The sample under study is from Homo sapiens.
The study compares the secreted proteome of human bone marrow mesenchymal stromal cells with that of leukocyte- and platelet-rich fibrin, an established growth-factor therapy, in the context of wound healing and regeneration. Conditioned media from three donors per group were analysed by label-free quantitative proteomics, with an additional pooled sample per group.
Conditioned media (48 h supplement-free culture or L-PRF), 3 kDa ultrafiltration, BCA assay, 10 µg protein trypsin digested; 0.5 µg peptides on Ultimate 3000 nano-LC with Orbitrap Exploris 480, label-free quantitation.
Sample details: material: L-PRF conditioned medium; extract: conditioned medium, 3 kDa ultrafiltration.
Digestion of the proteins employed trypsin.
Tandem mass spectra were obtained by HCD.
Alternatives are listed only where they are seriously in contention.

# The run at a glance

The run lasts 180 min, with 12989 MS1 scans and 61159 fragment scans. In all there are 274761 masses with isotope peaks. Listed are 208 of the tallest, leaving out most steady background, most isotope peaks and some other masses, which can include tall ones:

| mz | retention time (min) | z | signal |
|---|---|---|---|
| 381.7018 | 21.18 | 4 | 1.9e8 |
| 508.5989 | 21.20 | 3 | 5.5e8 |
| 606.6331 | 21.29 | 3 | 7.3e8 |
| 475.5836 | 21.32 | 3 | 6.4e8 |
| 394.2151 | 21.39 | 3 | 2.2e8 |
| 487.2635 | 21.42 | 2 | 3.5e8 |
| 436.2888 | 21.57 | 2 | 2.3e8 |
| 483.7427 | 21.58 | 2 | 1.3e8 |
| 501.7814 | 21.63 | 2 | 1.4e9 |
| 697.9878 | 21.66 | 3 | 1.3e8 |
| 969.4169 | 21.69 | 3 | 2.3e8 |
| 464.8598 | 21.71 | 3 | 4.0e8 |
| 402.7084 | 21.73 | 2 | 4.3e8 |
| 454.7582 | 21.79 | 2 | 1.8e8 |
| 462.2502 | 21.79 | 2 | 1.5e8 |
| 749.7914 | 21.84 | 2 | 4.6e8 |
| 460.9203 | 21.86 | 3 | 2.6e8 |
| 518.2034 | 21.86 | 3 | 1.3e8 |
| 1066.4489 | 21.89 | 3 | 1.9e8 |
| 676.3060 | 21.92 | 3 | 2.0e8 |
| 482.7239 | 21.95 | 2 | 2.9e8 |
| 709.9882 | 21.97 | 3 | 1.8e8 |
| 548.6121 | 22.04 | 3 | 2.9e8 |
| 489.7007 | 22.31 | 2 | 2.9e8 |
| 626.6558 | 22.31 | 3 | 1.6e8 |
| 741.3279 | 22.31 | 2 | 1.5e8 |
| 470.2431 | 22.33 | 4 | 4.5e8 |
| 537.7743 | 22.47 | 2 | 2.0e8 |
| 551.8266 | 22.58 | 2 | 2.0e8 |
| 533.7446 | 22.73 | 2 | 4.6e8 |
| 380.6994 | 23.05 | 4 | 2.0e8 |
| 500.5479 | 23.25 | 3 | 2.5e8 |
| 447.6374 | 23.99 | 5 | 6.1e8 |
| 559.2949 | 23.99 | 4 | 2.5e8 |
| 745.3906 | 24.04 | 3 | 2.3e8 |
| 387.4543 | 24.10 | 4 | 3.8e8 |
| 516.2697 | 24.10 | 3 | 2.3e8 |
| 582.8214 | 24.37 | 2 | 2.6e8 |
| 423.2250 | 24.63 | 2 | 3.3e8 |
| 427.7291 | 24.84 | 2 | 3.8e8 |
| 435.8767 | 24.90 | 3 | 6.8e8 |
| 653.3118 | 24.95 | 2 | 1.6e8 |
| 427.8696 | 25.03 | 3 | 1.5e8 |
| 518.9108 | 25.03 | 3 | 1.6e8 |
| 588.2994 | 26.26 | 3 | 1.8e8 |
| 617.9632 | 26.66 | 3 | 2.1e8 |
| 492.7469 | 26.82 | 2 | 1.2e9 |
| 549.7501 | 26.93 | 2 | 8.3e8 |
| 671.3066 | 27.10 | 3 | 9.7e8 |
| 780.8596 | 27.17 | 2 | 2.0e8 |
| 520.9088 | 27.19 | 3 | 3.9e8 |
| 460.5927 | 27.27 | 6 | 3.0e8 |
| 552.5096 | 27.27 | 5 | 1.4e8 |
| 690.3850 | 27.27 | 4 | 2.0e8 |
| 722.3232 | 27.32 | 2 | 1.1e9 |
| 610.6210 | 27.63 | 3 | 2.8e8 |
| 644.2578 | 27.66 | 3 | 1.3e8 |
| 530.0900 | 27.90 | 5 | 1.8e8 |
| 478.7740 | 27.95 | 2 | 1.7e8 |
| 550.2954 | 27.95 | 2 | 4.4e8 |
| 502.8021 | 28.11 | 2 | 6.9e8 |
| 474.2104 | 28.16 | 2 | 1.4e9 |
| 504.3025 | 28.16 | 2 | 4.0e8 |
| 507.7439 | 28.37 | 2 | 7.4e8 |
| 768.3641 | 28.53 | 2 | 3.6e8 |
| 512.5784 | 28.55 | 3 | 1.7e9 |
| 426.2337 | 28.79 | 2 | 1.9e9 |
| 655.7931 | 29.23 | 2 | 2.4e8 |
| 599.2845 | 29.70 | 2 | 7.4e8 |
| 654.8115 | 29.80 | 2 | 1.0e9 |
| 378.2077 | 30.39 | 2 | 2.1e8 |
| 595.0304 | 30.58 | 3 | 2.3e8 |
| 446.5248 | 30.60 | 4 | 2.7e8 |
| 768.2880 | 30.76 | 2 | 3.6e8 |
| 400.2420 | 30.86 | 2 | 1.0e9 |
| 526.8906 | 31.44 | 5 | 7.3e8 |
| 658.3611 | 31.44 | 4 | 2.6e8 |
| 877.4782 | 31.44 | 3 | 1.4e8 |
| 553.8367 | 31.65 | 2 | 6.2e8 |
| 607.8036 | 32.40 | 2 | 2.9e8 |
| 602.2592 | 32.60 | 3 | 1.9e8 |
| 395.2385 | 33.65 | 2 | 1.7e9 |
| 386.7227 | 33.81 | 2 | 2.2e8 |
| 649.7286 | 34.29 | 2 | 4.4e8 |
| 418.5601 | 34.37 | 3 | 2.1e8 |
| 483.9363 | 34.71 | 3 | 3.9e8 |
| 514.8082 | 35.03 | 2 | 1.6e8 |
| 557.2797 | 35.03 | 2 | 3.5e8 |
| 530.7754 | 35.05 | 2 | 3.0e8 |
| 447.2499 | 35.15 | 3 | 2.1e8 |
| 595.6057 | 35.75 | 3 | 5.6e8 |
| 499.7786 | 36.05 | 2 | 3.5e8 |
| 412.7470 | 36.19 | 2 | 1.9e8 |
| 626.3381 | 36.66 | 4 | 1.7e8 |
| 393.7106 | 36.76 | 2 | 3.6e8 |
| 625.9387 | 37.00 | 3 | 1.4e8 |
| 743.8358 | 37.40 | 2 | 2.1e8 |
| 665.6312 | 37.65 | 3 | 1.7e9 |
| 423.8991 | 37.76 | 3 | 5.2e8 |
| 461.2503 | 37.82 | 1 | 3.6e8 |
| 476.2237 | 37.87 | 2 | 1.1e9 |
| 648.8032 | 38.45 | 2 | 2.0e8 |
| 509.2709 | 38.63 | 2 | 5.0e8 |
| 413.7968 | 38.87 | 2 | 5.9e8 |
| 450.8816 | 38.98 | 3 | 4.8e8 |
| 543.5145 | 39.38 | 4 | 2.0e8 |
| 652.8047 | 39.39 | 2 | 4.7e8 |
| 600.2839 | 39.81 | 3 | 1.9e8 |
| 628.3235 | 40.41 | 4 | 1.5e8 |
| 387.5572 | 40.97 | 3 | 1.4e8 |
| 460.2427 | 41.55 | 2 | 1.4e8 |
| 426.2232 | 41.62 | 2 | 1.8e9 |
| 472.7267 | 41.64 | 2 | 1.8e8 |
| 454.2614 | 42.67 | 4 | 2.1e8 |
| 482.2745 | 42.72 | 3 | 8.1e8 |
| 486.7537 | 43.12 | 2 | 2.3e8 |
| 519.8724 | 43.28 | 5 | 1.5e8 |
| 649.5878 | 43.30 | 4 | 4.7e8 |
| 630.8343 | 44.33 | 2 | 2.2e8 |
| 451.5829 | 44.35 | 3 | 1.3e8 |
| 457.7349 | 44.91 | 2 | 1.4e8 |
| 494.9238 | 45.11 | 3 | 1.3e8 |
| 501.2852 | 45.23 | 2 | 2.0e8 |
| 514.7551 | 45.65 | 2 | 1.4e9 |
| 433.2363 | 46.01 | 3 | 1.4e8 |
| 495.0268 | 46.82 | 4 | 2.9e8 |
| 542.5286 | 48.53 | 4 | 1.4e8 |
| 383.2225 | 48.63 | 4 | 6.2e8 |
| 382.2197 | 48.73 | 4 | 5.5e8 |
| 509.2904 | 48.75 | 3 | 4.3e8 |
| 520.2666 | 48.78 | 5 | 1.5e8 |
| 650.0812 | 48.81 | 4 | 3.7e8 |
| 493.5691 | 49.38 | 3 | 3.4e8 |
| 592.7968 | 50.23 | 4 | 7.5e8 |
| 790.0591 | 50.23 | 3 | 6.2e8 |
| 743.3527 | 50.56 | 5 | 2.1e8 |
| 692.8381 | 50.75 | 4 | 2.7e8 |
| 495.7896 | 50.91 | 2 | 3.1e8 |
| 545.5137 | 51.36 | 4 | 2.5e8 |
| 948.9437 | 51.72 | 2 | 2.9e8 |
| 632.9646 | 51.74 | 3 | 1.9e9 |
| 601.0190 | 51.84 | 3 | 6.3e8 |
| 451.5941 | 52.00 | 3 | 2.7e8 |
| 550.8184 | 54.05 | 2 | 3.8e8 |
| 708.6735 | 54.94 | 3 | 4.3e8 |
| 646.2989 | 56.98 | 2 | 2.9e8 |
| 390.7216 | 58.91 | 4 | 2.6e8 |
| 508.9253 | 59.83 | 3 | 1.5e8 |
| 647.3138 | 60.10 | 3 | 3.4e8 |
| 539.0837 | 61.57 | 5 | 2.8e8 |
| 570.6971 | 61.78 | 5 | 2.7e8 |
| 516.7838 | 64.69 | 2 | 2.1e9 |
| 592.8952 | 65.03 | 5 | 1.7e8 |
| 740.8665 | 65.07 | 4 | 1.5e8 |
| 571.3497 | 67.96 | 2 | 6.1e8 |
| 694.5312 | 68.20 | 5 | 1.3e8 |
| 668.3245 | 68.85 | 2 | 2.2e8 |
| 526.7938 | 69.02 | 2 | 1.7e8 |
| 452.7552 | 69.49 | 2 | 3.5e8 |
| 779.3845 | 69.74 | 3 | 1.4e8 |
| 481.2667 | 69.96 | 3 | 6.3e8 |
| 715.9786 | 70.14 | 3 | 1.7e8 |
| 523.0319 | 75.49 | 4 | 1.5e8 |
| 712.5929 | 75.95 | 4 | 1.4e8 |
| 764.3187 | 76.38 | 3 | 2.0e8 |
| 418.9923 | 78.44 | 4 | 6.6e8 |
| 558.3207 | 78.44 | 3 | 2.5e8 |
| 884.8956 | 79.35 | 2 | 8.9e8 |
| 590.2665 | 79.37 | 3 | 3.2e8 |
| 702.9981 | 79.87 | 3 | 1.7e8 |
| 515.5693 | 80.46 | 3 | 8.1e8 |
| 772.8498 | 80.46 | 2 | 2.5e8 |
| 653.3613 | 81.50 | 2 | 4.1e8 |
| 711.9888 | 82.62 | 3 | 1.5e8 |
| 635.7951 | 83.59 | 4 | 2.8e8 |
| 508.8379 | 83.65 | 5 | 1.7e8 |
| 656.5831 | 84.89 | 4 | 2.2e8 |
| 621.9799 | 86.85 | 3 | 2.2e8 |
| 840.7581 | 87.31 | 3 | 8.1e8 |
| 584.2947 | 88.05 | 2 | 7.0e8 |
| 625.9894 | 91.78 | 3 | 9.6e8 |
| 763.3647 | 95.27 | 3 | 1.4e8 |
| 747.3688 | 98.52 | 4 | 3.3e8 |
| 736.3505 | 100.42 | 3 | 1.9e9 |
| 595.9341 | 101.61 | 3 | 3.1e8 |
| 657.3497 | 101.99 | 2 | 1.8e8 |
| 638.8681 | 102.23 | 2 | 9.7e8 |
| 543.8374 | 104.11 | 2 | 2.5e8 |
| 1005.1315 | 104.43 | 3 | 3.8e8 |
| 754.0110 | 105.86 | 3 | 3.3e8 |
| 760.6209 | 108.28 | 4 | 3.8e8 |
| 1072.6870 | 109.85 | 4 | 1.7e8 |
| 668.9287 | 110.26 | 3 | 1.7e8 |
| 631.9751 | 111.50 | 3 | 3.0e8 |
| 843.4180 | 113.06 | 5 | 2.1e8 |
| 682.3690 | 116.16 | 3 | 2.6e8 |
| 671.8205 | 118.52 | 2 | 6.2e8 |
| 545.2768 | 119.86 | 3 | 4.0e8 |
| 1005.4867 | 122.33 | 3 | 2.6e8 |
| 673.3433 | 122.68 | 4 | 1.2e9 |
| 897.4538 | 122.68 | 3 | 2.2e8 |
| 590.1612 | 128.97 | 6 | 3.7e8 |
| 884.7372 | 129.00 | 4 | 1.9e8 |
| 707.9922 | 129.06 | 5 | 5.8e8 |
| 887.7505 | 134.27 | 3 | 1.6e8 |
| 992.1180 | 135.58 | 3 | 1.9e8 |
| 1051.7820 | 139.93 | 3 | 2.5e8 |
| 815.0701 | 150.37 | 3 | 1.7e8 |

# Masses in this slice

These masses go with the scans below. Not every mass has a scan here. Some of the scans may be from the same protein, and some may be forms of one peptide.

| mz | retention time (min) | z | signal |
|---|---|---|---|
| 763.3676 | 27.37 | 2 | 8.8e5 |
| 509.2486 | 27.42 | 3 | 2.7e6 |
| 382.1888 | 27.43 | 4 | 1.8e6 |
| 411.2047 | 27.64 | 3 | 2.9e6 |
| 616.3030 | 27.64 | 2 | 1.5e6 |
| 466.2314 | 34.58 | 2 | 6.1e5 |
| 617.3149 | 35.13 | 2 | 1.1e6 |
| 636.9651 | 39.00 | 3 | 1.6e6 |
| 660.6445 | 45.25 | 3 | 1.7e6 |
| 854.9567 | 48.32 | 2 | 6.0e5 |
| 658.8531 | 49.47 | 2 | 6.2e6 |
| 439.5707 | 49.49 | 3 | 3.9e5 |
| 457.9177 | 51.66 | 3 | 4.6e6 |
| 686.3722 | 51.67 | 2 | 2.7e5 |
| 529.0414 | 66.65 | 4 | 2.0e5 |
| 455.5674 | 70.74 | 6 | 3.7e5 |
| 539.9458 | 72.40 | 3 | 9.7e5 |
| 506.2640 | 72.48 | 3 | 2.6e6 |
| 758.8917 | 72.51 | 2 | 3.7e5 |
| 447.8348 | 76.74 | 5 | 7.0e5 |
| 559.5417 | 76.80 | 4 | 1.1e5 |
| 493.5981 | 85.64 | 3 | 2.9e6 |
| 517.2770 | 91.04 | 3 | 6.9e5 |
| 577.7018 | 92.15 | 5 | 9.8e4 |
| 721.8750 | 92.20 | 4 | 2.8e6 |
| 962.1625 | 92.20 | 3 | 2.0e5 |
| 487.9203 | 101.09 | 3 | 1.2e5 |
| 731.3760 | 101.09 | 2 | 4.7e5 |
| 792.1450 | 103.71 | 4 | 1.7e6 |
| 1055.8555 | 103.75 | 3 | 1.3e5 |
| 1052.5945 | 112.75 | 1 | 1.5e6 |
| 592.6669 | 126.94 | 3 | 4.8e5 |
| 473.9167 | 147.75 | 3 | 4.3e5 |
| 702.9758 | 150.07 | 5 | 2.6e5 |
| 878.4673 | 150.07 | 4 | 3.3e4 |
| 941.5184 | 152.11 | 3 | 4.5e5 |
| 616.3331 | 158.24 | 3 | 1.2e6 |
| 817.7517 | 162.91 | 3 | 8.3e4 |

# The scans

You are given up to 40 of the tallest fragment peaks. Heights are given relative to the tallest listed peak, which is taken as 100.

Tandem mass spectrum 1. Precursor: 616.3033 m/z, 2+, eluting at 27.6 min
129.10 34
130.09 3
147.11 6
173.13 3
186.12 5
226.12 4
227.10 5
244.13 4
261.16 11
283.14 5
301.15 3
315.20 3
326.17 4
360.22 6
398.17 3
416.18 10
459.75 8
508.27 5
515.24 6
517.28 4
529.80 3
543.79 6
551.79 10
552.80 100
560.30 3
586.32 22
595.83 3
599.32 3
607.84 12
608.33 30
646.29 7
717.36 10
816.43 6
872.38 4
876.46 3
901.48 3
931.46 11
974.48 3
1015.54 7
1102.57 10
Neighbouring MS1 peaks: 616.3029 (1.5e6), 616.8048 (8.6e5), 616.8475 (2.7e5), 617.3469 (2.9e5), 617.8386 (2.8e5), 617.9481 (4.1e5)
Proposed peptide: DGKDVMPEVNK [99%]
Source protein: Glucose-6-phosphate isomerase (GPI, P06744)
Explained peaks: y1-H2O (129.10); y5 (586.32); y8 (931.46); y2 (261.16); y6 (717.36); b4 (416.18); b6 (646.29); b5 (515.24); y1 (147.11); y3 (360.22); y7 (816.43); b3-H2O (283.14); int PEV (326.17); y2-NH3 (244.13); b8 (872.38); b4-H2O (398.17); b3 (301.15); y1-NH3 (130.09)

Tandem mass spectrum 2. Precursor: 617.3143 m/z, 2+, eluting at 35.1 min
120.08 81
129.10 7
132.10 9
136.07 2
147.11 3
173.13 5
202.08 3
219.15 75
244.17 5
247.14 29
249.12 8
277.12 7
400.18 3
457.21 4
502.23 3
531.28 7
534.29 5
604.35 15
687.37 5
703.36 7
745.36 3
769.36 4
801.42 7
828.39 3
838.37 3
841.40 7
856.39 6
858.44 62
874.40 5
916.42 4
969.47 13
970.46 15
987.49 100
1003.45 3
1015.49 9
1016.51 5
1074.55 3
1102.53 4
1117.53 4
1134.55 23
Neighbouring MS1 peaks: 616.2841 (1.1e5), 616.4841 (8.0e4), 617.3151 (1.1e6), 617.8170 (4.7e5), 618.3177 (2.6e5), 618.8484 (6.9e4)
Proposed peptide: VFEGNRPTNSI [99%]
Source protein: Glucose-6-phosphate isomerase (GPI, P06744)
Explained peaks: y9 (987.49); immonium F (120.08); a2 (219.15); y8 (858.44); b2 (247.14); y10 (1134.55); y9-NH3 (970.46); y9-H2O (969.47); b9 (1015.49); y1 (132.10); int FE-CO (249.12); y8-NH3 (841.40); int FE (277.12); y7 (801.42); y5 (531.28); b6 (703.36); y6 (687.37); y10-NH3 (1117.53); b10 (1102.53); int PTNS (400.18); int NS (202.08)

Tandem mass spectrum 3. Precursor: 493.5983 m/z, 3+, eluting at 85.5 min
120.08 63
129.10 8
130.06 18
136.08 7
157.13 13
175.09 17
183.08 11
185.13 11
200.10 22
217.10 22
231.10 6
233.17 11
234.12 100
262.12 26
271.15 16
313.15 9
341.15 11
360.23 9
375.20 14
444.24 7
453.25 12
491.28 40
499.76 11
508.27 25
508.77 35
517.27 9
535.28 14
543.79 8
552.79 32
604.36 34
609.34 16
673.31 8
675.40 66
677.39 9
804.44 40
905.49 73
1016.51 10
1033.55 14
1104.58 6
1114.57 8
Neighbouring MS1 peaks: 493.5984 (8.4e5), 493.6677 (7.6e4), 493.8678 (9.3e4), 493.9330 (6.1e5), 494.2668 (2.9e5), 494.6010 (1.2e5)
Proposed peptide: NFLAQTEALMRGK [99%]
Source protein: Glucose-6-phosphate isomerase (GPI, P06744)
Explained peaks: a2 (234.12); y8 (905.49); y6 (675.40); immonium F (120.08); y7 (804.44); y4 (491.28); y9-NH3++ (508.77); y5 (604.36); y10++ (552.79); b2 (262.12); y9-H2O++ (508.27); int AQ (200.10); y11++ (609.34); b3 (375.20); y9 (1033.55); int LA-CO (157.13); y8++ (453.25); int LA (185.13); y9-NH3 (1016.51); y3 (360.23); y9++ (517.27); y10-H2O++ (543.79); y1-H2O (129.10); y8-H2O++ (444.24); y10 (1104.58); int TE (231.10)

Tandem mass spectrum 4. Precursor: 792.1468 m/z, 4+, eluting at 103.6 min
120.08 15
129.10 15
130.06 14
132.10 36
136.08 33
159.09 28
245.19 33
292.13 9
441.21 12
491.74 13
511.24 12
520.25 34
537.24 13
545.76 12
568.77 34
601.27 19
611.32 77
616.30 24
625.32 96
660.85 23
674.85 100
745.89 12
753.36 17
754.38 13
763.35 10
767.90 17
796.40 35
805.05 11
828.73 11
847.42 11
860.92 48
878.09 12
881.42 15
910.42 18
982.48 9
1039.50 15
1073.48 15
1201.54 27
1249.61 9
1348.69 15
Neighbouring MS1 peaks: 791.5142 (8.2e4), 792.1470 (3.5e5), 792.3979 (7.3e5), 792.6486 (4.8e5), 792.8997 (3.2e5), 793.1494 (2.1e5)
Proposed peptide: SGTRVDHQTGPIVWGEPGTNGQHAFYQLI [90%]
Source protein: Glucose-6-phosphate isomerase (GPI, P06744)
Explained peaks: b13++ (674.85); b12++ (625.32); b16++ (860.92); y1 (132.10); b15++ (796.40); b10++ (520.25); b11++ (568.77); immonium Y (136.08); y2 (245.19); immonium W (159.09); b6 (616.30); b14++ (767.90); b7 (753.36); immonium F (120.08); b8 (881.42); b13 (1348.69); b10 (1039.50); b9++ (491.74); b8++ (441.21); b10-H2O++ (511.24); int YQ (292.13); b9 (982.48)

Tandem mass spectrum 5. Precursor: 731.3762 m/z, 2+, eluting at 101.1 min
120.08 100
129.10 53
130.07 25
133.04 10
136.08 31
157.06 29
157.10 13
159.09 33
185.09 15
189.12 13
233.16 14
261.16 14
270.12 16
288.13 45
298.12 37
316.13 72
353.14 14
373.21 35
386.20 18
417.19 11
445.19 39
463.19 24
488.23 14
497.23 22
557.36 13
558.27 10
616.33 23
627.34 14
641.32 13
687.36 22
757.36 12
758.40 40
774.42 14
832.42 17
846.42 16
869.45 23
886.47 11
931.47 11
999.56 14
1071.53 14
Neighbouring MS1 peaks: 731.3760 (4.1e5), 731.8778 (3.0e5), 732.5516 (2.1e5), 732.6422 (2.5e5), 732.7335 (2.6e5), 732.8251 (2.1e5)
Proposed peptide: EWFLQAAKDPSAV [99%]
Source protein: Glucose-6-phosphate isomerase (GPI, P06744)
Explained peaks: immonium F (120.08); b2 (316.13); a2 (288.13); y8 (758.40); b3-H2O (445.19); b2-H2O (298.12); y4 (373.21); immonium W (159.09); b3 (463.19); y6 (616.33); y9-NH3 (869.45); y7 (687.36); int AAKD (386.20); b7 (846.42); int PS (185.09); b9-H2O (1071.53); y10 (999.56); int FL-CO (233.16); y5 (488.23); int FL (261.16); y2 (189.12); int PS-CO (157.10); b6-H2O (757.36); y9 (886.47); b4-H2O (558.27)

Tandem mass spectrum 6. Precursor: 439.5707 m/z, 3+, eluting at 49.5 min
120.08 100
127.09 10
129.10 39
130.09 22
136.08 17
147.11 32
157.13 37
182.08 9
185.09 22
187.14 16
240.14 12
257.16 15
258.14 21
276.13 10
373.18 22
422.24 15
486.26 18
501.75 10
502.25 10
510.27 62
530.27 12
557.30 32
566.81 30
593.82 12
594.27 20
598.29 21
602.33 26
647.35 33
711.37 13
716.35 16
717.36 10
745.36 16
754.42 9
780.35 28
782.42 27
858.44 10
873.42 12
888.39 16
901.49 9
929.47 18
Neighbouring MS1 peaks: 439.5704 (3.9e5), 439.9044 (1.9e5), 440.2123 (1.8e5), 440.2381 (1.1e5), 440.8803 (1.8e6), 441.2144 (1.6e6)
Proposed peptide: (ac)-AALTRDPQFQK [99%]
Source protein: Glucose-6-phosphate isomerase (GPI, P06744)
Explained peaks: immonium F (120.08); y8++ (510.27); y1-H2O (129.10); y5 (647.35); y1 (147.11); y9++ (566.81); y10++ (602.33); b2 (185.09); y6-NH3++ (373.18); y1-NH3 (130.09); y2-NH3 (258.14); int LTRD (486.26); y2-H2O (257.16); y3 (422.24); y10-NH3++ (593.82); y8-NH3++ isotope (502.25); int QF (276.13); y8-NH3++ (501.75)

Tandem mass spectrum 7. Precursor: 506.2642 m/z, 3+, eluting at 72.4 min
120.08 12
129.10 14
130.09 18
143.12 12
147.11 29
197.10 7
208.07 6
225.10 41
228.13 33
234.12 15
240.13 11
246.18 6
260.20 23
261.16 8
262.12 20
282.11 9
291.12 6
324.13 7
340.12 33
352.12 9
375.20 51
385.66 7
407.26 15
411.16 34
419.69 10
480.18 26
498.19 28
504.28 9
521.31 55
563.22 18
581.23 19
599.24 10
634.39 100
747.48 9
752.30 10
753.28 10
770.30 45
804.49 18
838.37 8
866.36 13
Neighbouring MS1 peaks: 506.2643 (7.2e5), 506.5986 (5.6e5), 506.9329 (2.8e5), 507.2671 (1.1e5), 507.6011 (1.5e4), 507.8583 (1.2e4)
Proposed peptide: SHDASTNGLINFIK [99%]
Source protein: Glucose-6-phosphate isomerase (GPI, P06744)
Explained peaks: y5 (634.39); y4 (521.31); int INF (375.20); b8 (770.30); b2 (225.10); b4 (411.16); int IN (228.13); b3 (340.12); y1 (147.11); b5 (498.19); b5-H2O (480.18); y2 (260.20); int NF (262.12); b6-H2O (581.23); y7 (804.49); y1-NH3 (130.09); y3 (407.26); int NF-CO (234.12); y1-H2O (129.10); b9-NH3 (866.36); immonium F (120.08); b8-H2O (752.30); b6 (599.24); b8-NH3 (753.28); y6 (747.48); y4-NH3 (504.28); y4++ (261.16); a2 (197.10); b8++ (385.66); int HDA (324.13); b6-H2O++ (291.12)

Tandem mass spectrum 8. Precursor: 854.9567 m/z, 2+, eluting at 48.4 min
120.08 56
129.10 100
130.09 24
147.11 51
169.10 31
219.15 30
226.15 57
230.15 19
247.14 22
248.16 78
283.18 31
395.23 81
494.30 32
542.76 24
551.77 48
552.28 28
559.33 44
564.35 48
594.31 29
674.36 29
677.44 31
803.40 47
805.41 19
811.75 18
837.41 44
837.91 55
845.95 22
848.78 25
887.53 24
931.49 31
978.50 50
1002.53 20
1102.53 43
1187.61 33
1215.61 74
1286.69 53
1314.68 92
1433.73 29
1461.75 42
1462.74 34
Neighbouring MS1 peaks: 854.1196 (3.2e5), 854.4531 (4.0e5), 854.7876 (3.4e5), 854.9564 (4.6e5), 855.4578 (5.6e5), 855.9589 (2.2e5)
Proposed peptide: VFEGNRPTNSIVFTK [98%]
Source protein: Glucose-6-phosphate isomerase (GPI, P06744)
Explained peaks: y1-H2O (129.10); b12 (1314.68); y3 (395.23); y2 (248.16); b11 (1215.61); immonium F (120.08); a12 (1286.69); y1 (147.11); b10++ (551.77); b10 (1102.53); b13 (1461.75); a11 (1187.61); y4 (494.30); a2 (219.15); b10-H2O++ (542.76); y1-NH3 (130.09); b2 (247.14); p-H2O++ (845.95); y14++ (805.41); y2-H2O (230.15)

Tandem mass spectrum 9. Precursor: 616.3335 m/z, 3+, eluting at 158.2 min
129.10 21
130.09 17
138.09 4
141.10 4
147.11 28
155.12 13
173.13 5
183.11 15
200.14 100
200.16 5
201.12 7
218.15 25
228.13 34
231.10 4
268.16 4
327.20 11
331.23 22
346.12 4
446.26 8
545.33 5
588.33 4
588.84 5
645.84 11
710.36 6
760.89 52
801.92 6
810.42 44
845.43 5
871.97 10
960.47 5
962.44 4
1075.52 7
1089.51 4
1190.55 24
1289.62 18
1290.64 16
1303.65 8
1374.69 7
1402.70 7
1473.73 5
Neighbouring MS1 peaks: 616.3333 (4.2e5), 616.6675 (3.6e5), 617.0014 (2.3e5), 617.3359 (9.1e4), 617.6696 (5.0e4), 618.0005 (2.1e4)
Proposed peptide: NLVTEDVMRMLVDLAK [99%]
Source protein: Glucose-6-phosphate isomerase (GPI, P06744)
Explained peaks: a2 (200.14); y13++ (760.89); y14++ (810.42); b2 (228.13); y1 (147.11); y2 (218.15); y3 (331.23); y1-H2O (129.10); y1-NH3 (130.09); b3 (327.20); y11++ (645.84); y4 (446.26); y12-NH3 (1402.70); y2-NH3 (201.12); y12++ (710.36); y10++ isotope (588.84); y5 (545.33); y10++ (588.33); int TE (231.10)

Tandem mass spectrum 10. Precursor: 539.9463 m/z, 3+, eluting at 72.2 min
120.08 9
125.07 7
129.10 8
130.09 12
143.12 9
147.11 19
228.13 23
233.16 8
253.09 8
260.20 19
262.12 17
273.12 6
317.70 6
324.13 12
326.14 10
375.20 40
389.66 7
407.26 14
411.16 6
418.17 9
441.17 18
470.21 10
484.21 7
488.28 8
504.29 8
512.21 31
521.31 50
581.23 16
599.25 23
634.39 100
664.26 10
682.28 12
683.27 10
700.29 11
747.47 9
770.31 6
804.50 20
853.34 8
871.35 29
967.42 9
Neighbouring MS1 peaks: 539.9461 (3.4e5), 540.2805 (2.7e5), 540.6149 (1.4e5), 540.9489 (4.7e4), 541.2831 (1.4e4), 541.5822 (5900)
Relative to scan 7, the neutral mass is about 101.05 Da heavier. Recurring here: that scan's y1, y2, y3, y4, y5, y6 and y7. Moved by the same mass: scan 7's b2 to 326.14 (b3 here), b3 to 441.17 (b4 here), b4 to 512.21 (b5 here), b5 to 599.25 (b6 here), b6 to 700.29 (b7 here).
Proposed peptide: TSHDASTNGLINFIK [99%]
Source protein: Glucose-6-phosphate isomerase (GPI, P06744)
Explained peaks: y5 (634.39); y4 (521.31); int INF (375.20); b5 (512.21); b9 (871.35); int IN (228.13); b6 (599.25); y7 (804.50); y1 (147.11); y2 (260.20); b4 (441.17); int NF (262.12); b6-H2O (581.23); y3 (407.26); b7-H2O (682.28); y1-NH3 (130.09); int HDA (324.13); b7 (700.29); b3 (326.14); y6 (747.47); b10-NH3 (967.42); immonium F (120.08); y1-H2O (129.10); y4-NH3 (504.29); int HD (253.09); b9-H2O (853.34); b10-NH3++ (484.21); y5++ (317.70); int TNG (273.12)

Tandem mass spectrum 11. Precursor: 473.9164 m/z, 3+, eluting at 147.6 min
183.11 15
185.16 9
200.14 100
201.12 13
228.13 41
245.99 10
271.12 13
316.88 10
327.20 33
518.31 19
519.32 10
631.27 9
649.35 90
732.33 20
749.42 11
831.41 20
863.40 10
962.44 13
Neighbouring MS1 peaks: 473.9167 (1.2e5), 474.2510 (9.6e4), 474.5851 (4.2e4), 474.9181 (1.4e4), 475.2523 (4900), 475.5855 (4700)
Proposed peptide: NLVTEDVMRMLV [90%]
Source protein: Glucose-6-phosphate isomerase (GPI, P06744)
Explained peaks: a2 (200.14); y5 (649.35); b2 (228.13); b3 (327.20); y4 (518.31); int VT-H2O (183.11); int VT (201.12)

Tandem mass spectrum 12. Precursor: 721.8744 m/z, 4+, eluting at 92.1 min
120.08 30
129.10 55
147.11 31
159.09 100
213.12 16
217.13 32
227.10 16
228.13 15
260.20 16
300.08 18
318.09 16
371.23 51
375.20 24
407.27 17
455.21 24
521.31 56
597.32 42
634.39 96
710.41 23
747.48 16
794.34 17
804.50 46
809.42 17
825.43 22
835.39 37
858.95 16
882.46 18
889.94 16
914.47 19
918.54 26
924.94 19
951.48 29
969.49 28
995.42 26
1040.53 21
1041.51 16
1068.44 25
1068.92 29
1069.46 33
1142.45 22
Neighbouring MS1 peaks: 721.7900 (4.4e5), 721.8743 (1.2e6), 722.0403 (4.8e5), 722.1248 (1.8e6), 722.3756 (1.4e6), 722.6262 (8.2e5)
Compared with scan 10, the neutral mass is about 1266.65 Da heavier. The peaks in common include that scan's y1, y2, y3, y4, y5, y6 and y7.
Proposed peptide: KIEPELDGSAQVTSHDASTNGLINFIK [99%]
Source protein: Glucose-6-phosphate isomerase (GPI, P06744)
Explained peaks: y5 (634.39); y4 (521.31); y1-H2O (129.10); b3 (371.23); y7 (804.50); b5 (597.32); y1 (147.11); immonium F (120.08); b9-H2O (951.48); b9 (969.49); y8 (918.54); int INF (375.20); int PELD (455.21); b6 (710.41); b7 (825.43); b10 (1040.53); y17-NH3++ (914.47); b18-NH3++ (924.94); b8 (882.46); y3 (407.27); y15++ (809.42); int EP (227.10); y2 (260.20); y6 (747.48); b17++ (889.94); y16++ (858.95); int QV (228.13)

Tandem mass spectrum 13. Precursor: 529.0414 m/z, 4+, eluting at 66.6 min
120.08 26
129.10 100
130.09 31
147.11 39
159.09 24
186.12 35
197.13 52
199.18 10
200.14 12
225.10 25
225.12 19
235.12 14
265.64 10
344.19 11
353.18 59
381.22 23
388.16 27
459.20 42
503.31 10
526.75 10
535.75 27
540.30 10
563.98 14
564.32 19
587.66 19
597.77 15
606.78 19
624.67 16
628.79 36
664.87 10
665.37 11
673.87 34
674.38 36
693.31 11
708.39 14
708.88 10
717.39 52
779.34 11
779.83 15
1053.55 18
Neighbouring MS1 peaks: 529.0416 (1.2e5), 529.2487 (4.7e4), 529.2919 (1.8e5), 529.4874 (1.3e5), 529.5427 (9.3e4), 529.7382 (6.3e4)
Proposed peptide: (pyro)-ELQAAGKSPEDLERLLPHK [60%]
Source protein: Glucose-6-phosphate isomerase (GPI, P06744), if the peptide is right
Explained peaks: y1-H2O (129.10); b3 (353.18); y12++ (717.39); a2 (197.13); y1 (147.11); y11++ isotope (674.38); int GK (186.12); y11++ (673.87); y1-NH3 (130.09); y3 (381.22); b2 (225.12); y15+++ isotope (564.32); y16+++ (587.66); y15+++ (563.98); y12-H2O++ (708.39); y11-H2O++ isotope (665.37); int AGKS (344.19); y14+++ (540.30); y8++ (503.31); y11-H2O++ (664.87); y12-NH3++ (708.88)

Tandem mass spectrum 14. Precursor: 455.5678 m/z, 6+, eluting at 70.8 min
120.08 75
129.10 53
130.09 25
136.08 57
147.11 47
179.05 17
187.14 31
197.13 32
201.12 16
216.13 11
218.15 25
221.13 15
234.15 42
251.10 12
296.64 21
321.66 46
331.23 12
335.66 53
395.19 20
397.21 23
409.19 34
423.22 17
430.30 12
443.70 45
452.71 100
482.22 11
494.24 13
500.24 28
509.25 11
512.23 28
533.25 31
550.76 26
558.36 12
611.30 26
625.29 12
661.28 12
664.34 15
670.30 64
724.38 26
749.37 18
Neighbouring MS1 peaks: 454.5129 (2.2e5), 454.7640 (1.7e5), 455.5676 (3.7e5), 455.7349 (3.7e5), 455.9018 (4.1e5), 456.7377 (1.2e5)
Proposed peptide: DRFNHFSLTLNTNHGHILVDYSK [99%]
Source protein: Glucose-6-phosphate isomerase (GPI, P06744)
Explained peaks: b7++ (452.71); immonium F (120.08); b5 (670.30); immonium Y (136.08); b5++ (335.66); y1-H2O (129.10); y1 (147.11); b7-H2O++ (443.70); y2 (234.15); b6++ (409.19); b4 (533.25); y4 (512.23); b8-H2O++ (500.24); y6 (724.38); y5 (611.30); b9-H2O++ (550.76); y1-NH3 (130.09); y3 (397.21); y13++ (749.37); int SL (201.12); int YS (251.10); y2-H2O (216.13); b8++ (509.25)

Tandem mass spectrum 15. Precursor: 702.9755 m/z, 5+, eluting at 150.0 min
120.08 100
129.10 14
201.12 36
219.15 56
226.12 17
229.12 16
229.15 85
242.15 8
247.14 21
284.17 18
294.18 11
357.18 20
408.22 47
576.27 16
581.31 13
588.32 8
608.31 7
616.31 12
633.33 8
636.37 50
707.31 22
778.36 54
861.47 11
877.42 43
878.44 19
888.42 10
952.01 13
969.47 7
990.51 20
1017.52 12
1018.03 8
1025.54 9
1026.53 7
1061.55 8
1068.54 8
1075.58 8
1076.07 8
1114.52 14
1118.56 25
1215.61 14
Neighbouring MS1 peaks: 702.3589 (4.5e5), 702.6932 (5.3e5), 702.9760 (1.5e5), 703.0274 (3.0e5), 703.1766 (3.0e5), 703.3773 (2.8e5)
Proposed peptide: VFEGNRPTNSIVFTKLTPFMLGALVAMYEHK [90%]
Source protein: Glucose-6-phosphate isomerase (GPI, P06744)
Explained peaks: immonium F (120.08); a2 (219.15); y6 (778.36); y7 (877.42); int SI (201.12); y10 (1118.56); y5 (707.31); b2 (247.14); y8 (990.51); y2 (284.17); y4 (576.27); y1-H2O (129.10); b11 (1215.61); y18++ (1025.54); int LGA (242.15); y9 (1061.55); b11++ (608.31)

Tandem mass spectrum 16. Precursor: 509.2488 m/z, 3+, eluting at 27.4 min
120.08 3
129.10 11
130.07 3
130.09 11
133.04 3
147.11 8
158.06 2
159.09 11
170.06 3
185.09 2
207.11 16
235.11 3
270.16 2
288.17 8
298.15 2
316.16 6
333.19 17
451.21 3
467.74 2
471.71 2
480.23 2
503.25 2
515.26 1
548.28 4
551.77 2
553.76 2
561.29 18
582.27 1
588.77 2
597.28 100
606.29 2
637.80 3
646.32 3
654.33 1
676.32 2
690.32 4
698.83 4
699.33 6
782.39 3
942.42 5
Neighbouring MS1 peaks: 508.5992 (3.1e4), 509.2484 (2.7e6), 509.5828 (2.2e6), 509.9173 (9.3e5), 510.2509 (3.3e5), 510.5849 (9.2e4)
Proposed peptide: SFC(cam)QRVRSGDWK [90%]
Source protein: Glucose-6-phosphate isomerase (GPI, P06744)
Explained peaks: b10++ (597.28); y2 (333.19); a2 (207.11); y1-H2O (129.10); y1-NH3 (130.09); immonium W (159.09); y1 (147.11); y2-NH3 (316.16); b11++ (690.32); y10++ (646.32); immonium F (120.08); y10-NH3++ (637.80); b2 (235.11); immonium C(cam) (133.04); b10-NH3++ (588.77); b7++ (467.74)

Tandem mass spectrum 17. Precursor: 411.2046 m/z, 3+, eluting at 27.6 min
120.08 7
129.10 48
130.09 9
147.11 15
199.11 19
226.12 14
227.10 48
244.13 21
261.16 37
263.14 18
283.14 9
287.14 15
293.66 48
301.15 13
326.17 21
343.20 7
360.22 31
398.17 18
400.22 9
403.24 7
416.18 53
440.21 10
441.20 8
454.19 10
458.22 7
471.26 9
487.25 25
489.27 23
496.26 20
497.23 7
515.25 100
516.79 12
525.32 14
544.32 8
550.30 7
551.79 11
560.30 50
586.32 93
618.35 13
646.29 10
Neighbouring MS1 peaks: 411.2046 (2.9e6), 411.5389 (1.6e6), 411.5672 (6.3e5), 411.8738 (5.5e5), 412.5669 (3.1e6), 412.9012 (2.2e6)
Same neutral mass as scan 1, in a different charge state and at about the same time. Shared peaks include that scan's b3, b4, b5, b6, y1, y2, y3 and y5.
Proposed peptide: DGKDVMPEVNK [99%]
Source protein: Glucose-6-phosphate isomerase (GPI, P06744)
Explained peaks: b5 (515.25); y5 (586.32); b4 (416.18); int PE (227.10); y5++ (293.66); y1-H2O (129.10); y2 (261.16); y3 (360.22); a5 (487.25); y4 (489.27); int PEV (326.17); y2-NH3 (244.13); int PE-CO (199.11); b4-H2O (398.17); y1 (147.11); b3 (301.15); int PEVN (440.21); b6 (646.29); b3-H2O (283.14); y1-NH3 (130.09); int GKDV (400.22); y4-H2O (471.26); b5-H2O (497.23); y3-NH3 (343.20)

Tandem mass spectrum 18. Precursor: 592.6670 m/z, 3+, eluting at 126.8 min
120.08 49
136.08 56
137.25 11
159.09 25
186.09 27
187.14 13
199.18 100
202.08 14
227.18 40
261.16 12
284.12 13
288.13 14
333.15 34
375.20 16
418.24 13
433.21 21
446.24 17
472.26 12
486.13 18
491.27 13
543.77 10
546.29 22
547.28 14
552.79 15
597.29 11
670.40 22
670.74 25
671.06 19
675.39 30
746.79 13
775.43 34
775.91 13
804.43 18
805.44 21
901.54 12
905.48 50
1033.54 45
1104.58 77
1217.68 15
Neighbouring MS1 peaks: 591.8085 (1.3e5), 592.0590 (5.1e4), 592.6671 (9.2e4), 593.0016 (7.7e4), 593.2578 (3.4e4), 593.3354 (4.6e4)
Against scan 3, the neutral mass is about 297.21 Da heavier. The peaks in common include scan 3's y4, y6, y7, y8, y9, y10 and y10++.
Proposed peptide: LLANFLAQTEALMRGK [99%]
Source protein: Glucose-6-phosphate isomerase (GPI, P06744)
Explained peaks: a2 (199.18); y10 (1104.58); y8 (905.48); immonium F (120.08); y9 (1033.54); b2 (227.18); int ANF (333.15); y6 (675.39); int AN (186.09); y7 (804.43); int LANF (446.24); y10++ (552.79); y4 (491.27)

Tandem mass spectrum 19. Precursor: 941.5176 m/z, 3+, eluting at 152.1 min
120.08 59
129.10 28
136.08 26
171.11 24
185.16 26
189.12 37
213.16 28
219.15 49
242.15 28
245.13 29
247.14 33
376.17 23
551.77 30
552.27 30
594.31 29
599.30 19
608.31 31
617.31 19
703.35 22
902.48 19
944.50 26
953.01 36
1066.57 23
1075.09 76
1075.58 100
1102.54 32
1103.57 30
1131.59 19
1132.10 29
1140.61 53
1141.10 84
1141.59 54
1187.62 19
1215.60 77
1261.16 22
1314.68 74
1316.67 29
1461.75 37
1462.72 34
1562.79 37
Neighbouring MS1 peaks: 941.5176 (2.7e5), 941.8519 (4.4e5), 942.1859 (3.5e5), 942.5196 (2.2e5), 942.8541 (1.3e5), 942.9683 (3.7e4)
Relative to scan 15, the neutral mass is about 688.31 Da lighter. Shared peaks include that scan's b2, b11 and b11++.
Proposed peptide: VFEGNRPTNSIVFTKLTPFMLGALVA [99%]
Source protein: Glucose-6-phosphate isomerase (GPI, P06744)
Explained peaks: b11 (1215.60); b19++ (1075.09); b12 (1314.68); immonium F (120.08); b20++ (1140.61); a2 (219.15); y2 (189.12); b13 (1461.75); b14 (1562.79); b17++ (953.01); b2 (247.14); b10 (1102.54); b11++ (608.31); b10++ isotope (552.27); b10++ (551.77); b20-NH3++ (1132.10); int PF (245.13); int LGA (242.15); int IV (213.16); b17-NH3++ (944.50); int IV-CO (185.16); y2-H2O (171.11); int PFM (376.17); b19-NH3++ (1066.57); b6 (703.35); b23++ (1261.16); b11-H2O++ (599.30); b20-H2O++ (1131.59); a11 (1187.62); b16++ (902.48); int PFMLGA (617.31)

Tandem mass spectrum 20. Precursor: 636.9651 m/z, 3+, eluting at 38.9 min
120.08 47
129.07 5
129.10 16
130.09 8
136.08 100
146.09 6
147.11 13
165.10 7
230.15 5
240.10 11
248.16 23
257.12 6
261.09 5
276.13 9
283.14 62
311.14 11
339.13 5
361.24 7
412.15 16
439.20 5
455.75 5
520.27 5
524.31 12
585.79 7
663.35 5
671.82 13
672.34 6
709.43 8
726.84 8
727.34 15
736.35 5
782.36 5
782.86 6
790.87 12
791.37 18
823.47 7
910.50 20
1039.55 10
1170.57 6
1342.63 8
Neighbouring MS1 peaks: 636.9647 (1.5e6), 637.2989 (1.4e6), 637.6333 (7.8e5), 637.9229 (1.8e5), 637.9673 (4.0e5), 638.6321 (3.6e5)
Proposed peptide: YFQQGDMESNGKYITK [99%]
Source protein: Glucose-6-phosphate isomerase (GPI, P06744)
Explained peaks: immonium Y (136.08); a2 (283.14); immonium F (120.08); y2 (248.16); y8 (910.50); y14-NH3++ (791.37); y1-H2O (129.10); y13-NH3++ (727.34); y1 (147.11); y12++ (671.82); y14-H2O++ (790.87); y4 (524.31); b2 (311.14); y9 (1039.55); int FQ (276.13); y12 (1342.63); y1-NH3 (130.09); y6 (709.43); y13-H2O++ (726.84); y7 (823.47); y10++ (585.79); y3 (361.24); y10 (1170.57); int QQ (257.12); int ME (261.09); y2-H2O (230.15); y8++ (455.75); b3 (439.20); y9++ (520.27)

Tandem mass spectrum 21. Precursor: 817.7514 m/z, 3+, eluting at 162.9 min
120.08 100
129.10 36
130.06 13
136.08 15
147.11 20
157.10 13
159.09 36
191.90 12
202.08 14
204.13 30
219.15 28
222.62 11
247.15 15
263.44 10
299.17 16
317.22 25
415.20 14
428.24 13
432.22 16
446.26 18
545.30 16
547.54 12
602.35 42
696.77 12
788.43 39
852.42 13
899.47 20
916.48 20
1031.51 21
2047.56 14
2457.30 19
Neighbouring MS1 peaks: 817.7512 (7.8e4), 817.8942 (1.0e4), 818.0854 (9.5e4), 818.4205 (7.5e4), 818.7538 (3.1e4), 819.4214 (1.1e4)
Proposed peptide: FVQGIIWDINSFDQWGVELGK [99%]
Source protein: Glucose-6-phosphate isomerase (GPI, P06744)
Explained peaks: immonium F (120.08); y6 (602.35); y7 (788.43); y1-H2O (129.10); immonium W (159.09); y2 (204.13); a2 (219.15); y9 (1031.51); y8 (916.48); y1 (147.11); y4 (446.26); b5 (545.30); b4 (432.22); int QGI (299.17); b2 (247.15); b4-NH3 (415.20); int NS (202.08); int GV (157.10)

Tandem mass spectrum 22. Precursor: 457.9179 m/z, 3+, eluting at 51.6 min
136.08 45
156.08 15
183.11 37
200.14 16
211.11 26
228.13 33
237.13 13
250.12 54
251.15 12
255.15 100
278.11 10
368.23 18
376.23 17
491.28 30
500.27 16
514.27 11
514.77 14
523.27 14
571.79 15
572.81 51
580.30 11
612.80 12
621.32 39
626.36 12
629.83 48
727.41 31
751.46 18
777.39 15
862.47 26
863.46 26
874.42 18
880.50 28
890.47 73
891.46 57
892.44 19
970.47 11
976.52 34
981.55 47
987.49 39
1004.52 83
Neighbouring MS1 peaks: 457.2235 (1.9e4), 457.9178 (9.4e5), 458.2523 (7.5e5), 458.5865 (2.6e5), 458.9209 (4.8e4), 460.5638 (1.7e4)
Proposed peptide: INYTEGRAVLHV [99%]
Source protein: Glucose-6-phosphate isomerase (GPI, P06744)
Explained peaks: y2 (255.15); b9 (1004.52); int NY-CO (250.12); y10++ (572.81); y11++ (629.83); y9 (981.55); immonium Y (136.08); y11-NH3++ (621.32); b9-NH3 (987.49); a9 (976.52); b2 (228.13); y9++ (491.28); y8 (880.50); b2-NH3 (211.11); y8-NH3 (863.46); y7 (751.46); y3 (368.23); y7++ (376.23); a2 (200.14); int LH (251.15); int NY (278.11)

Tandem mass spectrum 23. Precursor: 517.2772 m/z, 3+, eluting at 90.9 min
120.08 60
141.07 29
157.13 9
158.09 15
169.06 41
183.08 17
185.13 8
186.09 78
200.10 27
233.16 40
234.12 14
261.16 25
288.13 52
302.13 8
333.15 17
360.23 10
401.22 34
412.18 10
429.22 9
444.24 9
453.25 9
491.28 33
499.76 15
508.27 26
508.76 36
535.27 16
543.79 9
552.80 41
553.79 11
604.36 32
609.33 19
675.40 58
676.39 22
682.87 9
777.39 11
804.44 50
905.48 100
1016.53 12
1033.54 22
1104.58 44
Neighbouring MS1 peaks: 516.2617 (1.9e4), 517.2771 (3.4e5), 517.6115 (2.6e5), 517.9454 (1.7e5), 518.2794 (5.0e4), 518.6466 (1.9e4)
Relative to scan 3, the neutral mass is about 71.04 Da heavier. Recurring here: scan 3's y6, y7, y8, y8++, y9, y10, y10++ and y11++. Shifted by that mass: that scan's b2 to 333.15 (b3 here).
Proposed peptide: ANFLAQTEALMRGK [99%]
Source protein: Glucose-6-phosphate isomerase (GPI, P06744)
Explained peaks: y8 (905.48); b2 (186.09); immonium F (120.08); y6 (675.40); y7 (804.44); y10 (1104.58); y10++ (552.80); b2-NH3 (169.06); int FL-CO (233.16); y9-NH3++ (508.76); y4 (491.28); y5 (604.36); int AQ (200.10); y9-H2O++ (508.27); int FL (261.16); y9 (1033.54); y11++ (609.33); b3 (333.15); a2 (158.09); y9-NH3 (1016.53); y3 (360.23); y12++ (682.87); int LA-CO (157.13); y8-H2O++ (444.24); y8++ (453.25); y10-H2O++ (543.79); b4-NH3 (429.22); int LA (185.13); int TEA (302.13)

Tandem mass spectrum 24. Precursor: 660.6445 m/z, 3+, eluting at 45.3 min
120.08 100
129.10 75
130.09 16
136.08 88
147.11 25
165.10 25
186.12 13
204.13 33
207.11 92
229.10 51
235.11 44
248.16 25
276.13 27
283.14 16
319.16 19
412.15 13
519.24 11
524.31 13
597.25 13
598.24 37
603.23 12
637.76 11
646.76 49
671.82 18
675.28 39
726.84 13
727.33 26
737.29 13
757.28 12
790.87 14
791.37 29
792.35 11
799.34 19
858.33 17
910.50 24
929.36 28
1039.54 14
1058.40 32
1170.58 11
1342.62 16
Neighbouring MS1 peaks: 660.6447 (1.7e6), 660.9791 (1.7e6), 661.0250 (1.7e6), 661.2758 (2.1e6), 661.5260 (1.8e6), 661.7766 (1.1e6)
Relative to scan 20, this peptide measures about 71.04 Da heavier. Recurring here: scan 20's y1, y2, y4, y8, y9, y10, y12 and y12++.
Proposed peptide: AYFQQGDMESNGKYITK [99%]
Source protein: Glucose-6-phosphate isomerase (GPI, P06744)
Explained peaks: immonium F (120.08); a2 (207.11); immonium Y (136.08); y1-H2O (129.10); y14-NH3++ (791.37); int FQ (276.13); y13-NH3++ (727.33); y1 (147.11); y2 (248.16); y8 (910.50); y12++ (671.82); y1-NH3 (130.09); y12 (1342.62); y14-H2O++ (790.87); y9 (1039.54); int GK (186.12); y13-H2O++ (726.84); y4 (524.31); y10 (1170.58)

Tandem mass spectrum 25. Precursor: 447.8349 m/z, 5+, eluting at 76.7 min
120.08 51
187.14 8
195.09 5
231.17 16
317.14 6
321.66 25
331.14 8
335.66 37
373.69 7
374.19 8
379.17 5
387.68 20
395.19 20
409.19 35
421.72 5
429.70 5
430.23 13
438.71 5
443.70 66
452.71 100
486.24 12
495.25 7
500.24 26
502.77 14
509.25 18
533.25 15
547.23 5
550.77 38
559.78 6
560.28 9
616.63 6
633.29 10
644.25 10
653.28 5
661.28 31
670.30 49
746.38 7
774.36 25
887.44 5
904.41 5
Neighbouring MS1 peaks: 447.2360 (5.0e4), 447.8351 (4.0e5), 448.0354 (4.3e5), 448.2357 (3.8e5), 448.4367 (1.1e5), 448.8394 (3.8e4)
Compared with scan 14, the neutral mass is about 493.23 Da lighter. The peaks in common include scan 14's b4, b5, b5++, b6++, b7++ and b8++. Moved by the same mass, divided by the ion's charge: scan 14's y13++ to 502.77 (y9++ here).
Proposed peptide: DRFNHFSLTLNTNHGHILV [90%]
Source protein: Glucose-6-phosphate isomerase (GPI, P06744)
Explained peaks: b7++ (452.71); b7-H2O++ (443.70); immonium F (120.08); b5 (670.30); b9-H2O++ (550.77); b5++ (335.66); b6++ (409.19); b8-H2O++ (500.24); b8++ (509.25); y2 (231.17); b4 (533.25); y9++ (502.77); int TLNT (430.23); b7 (904.41); int HG (195.09); b5-NH3 (653.28)

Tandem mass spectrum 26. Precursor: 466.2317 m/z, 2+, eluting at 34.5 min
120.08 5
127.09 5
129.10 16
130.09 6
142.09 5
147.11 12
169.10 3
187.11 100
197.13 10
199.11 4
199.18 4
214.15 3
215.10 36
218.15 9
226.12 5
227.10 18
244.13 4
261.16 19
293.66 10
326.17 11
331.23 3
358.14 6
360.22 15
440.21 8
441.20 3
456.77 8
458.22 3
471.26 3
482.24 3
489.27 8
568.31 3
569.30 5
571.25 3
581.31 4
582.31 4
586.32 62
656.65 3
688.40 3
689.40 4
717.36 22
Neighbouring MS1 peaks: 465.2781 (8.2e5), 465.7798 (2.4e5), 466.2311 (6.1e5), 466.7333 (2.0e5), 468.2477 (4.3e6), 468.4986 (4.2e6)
Against scan 17, the neutral mass is about 300.14 Da lighter. Shared peaks include that scan's y1, y2, y3, y4, y5 and y5++. Moved by the same mass: scan 17's b5 to 215.10 (b2 here).
Proposed peptide: DVMPEVNK [99%]
Source protein: Glucose-6-phosphate isomerase (GPI, P06744)
Explained peaks: a2 (187.11); y5 (586.32); b2 (215.10); y6 (717.36); y2 (261.16); int PE (227.10); y1-H2O (129.10); y3 (360.22); y1 (147.11); int PEV (326.17); y5++ (293.66); int PEVN (440.21); y4 (489.27); int MPE (358.14); y1-NH3 (130.09); y2-NH3 (244.13); int PE-CO (199.11); y4-H2O (471.26); y5-H2O (568.31)

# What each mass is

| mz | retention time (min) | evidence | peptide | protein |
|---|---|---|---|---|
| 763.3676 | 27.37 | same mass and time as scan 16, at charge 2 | SFC(cam)QRVRSGDWK | GPI |
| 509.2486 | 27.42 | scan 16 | SFC(cam)QRVRSGDWK | GPI |
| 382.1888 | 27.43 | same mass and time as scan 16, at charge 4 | SFC(cam)QRVRSGDWK | GPI |
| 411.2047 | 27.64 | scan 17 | DGKDVMPEVNK | GPI |
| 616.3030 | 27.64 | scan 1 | DGKDVMPEVNK | GPI |
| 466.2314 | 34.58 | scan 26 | DVMPEVNK | GPI |
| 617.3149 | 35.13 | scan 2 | VFEGNRPTNSI | GPI |
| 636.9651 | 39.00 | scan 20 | YFQQGDMESNGKYITK | GPI |
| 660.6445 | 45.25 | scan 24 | AYFQQGDMESNGKYITK | GPI |
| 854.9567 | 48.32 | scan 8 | VFEGNRPTNSIVFTK | GPI |
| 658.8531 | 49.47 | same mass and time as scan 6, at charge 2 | (ac)-AALTRDPQFQK | GPI |
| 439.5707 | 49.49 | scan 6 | (ac)-AALTRDPQFQK | GPI |
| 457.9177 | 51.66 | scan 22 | INYTEGRAVLHV | GPI |
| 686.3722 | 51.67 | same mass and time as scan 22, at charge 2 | INYTEGRAVLHV | GPI |
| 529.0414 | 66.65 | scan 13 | (pyro)-ELQAAGKSPEDLERLLPHK (uncertain) | GPI, if the peptide is right |
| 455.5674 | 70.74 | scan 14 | DRFNHFSLTLNTNHGHILVDYSK | GPI |
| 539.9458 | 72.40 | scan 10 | TSHDASTNGLINFIK | GPI |
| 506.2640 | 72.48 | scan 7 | SHDASTNGLINFIK | GPI |
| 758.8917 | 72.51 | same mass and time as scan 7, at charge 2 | SHDASTNGLINFIK | GPI |
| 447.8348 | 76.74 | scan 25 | DRFNHFSLTLNTNHGHILV | GPI |
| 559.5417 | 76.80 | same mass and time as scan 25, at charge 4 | DRFNHFSLTLNTNHGHILV | GPI |
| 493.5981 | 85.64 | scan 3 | NFLAQTEALMRGK | GPI |
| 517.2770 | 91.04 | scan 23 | ANFLAQTEALMRGK | GPI |
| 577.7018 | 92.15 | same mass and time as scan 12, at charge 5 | KIEPELDGSAQVTSHDASTNGLINFIK | GPI |
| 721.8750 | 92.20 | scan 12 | KIEPELDGSAQVTSHDASTNGLINFIK | GPI |
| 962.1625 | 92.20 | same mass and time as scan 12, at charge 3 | KIEPELDGSAQVTSHDASTNGLINFIK | GPI |
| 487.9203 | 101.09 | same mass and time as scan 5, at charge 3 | EWFLQAAKDPSAV | GPI |
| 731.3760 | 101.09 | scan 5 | EWFLQAAKDPSAV | GPI |
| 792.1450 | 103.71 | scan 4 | SGTRVDHQTGPIVWGEPGTNGQHAFYQLI | GPI |
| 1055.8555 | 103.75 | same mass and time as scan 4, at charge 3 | SGTRVDHQTGPIVWGEPGTNGQHAFYQLI | GPI |
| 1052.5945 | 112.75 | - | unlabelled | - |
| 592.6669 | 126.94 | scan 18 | LLANFLAQTEALMRGK | GPI |
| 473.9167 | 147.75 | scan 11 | NLVTEDVMRMLV | GPI |
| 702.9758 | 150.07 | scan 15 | VFEGNRPTNSIVFTKLTPFMLGALVAMYEHK | GPI |
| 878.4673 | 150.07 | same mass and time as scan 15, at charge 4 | VFEGNRPTNSIVFTKLTPFMLGALVAMYEHK | GPI |
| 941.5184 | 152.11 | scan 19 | VFEGNRPTNSIVFTKLTPFMLGALVA | GPI |
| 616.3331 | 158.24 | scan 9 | NLVTEDVMRMLVDLAK | GPI |
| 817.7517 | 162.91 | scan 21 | FVQGIIWDINSFDQWGVELGK | GPI |

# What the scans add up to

- Scans 1, 2, 3, 4, 5, 6, 7, 8, 9, 10, 11, 12, 14, 15, 16, 17, 18, 19, 20, 21, 22, 23, 24, 25 and 26: 24 peptides of Glucose-6-phosphate isomerase (GPI, P06744). These scans cover residues 2-12, 35-73, 90-101, 114-124, 131-142, 227-239, 350-395, 425-440, 467-497, 499-519 and 524-550 of its 558 residues. Scan 13 may belong here too.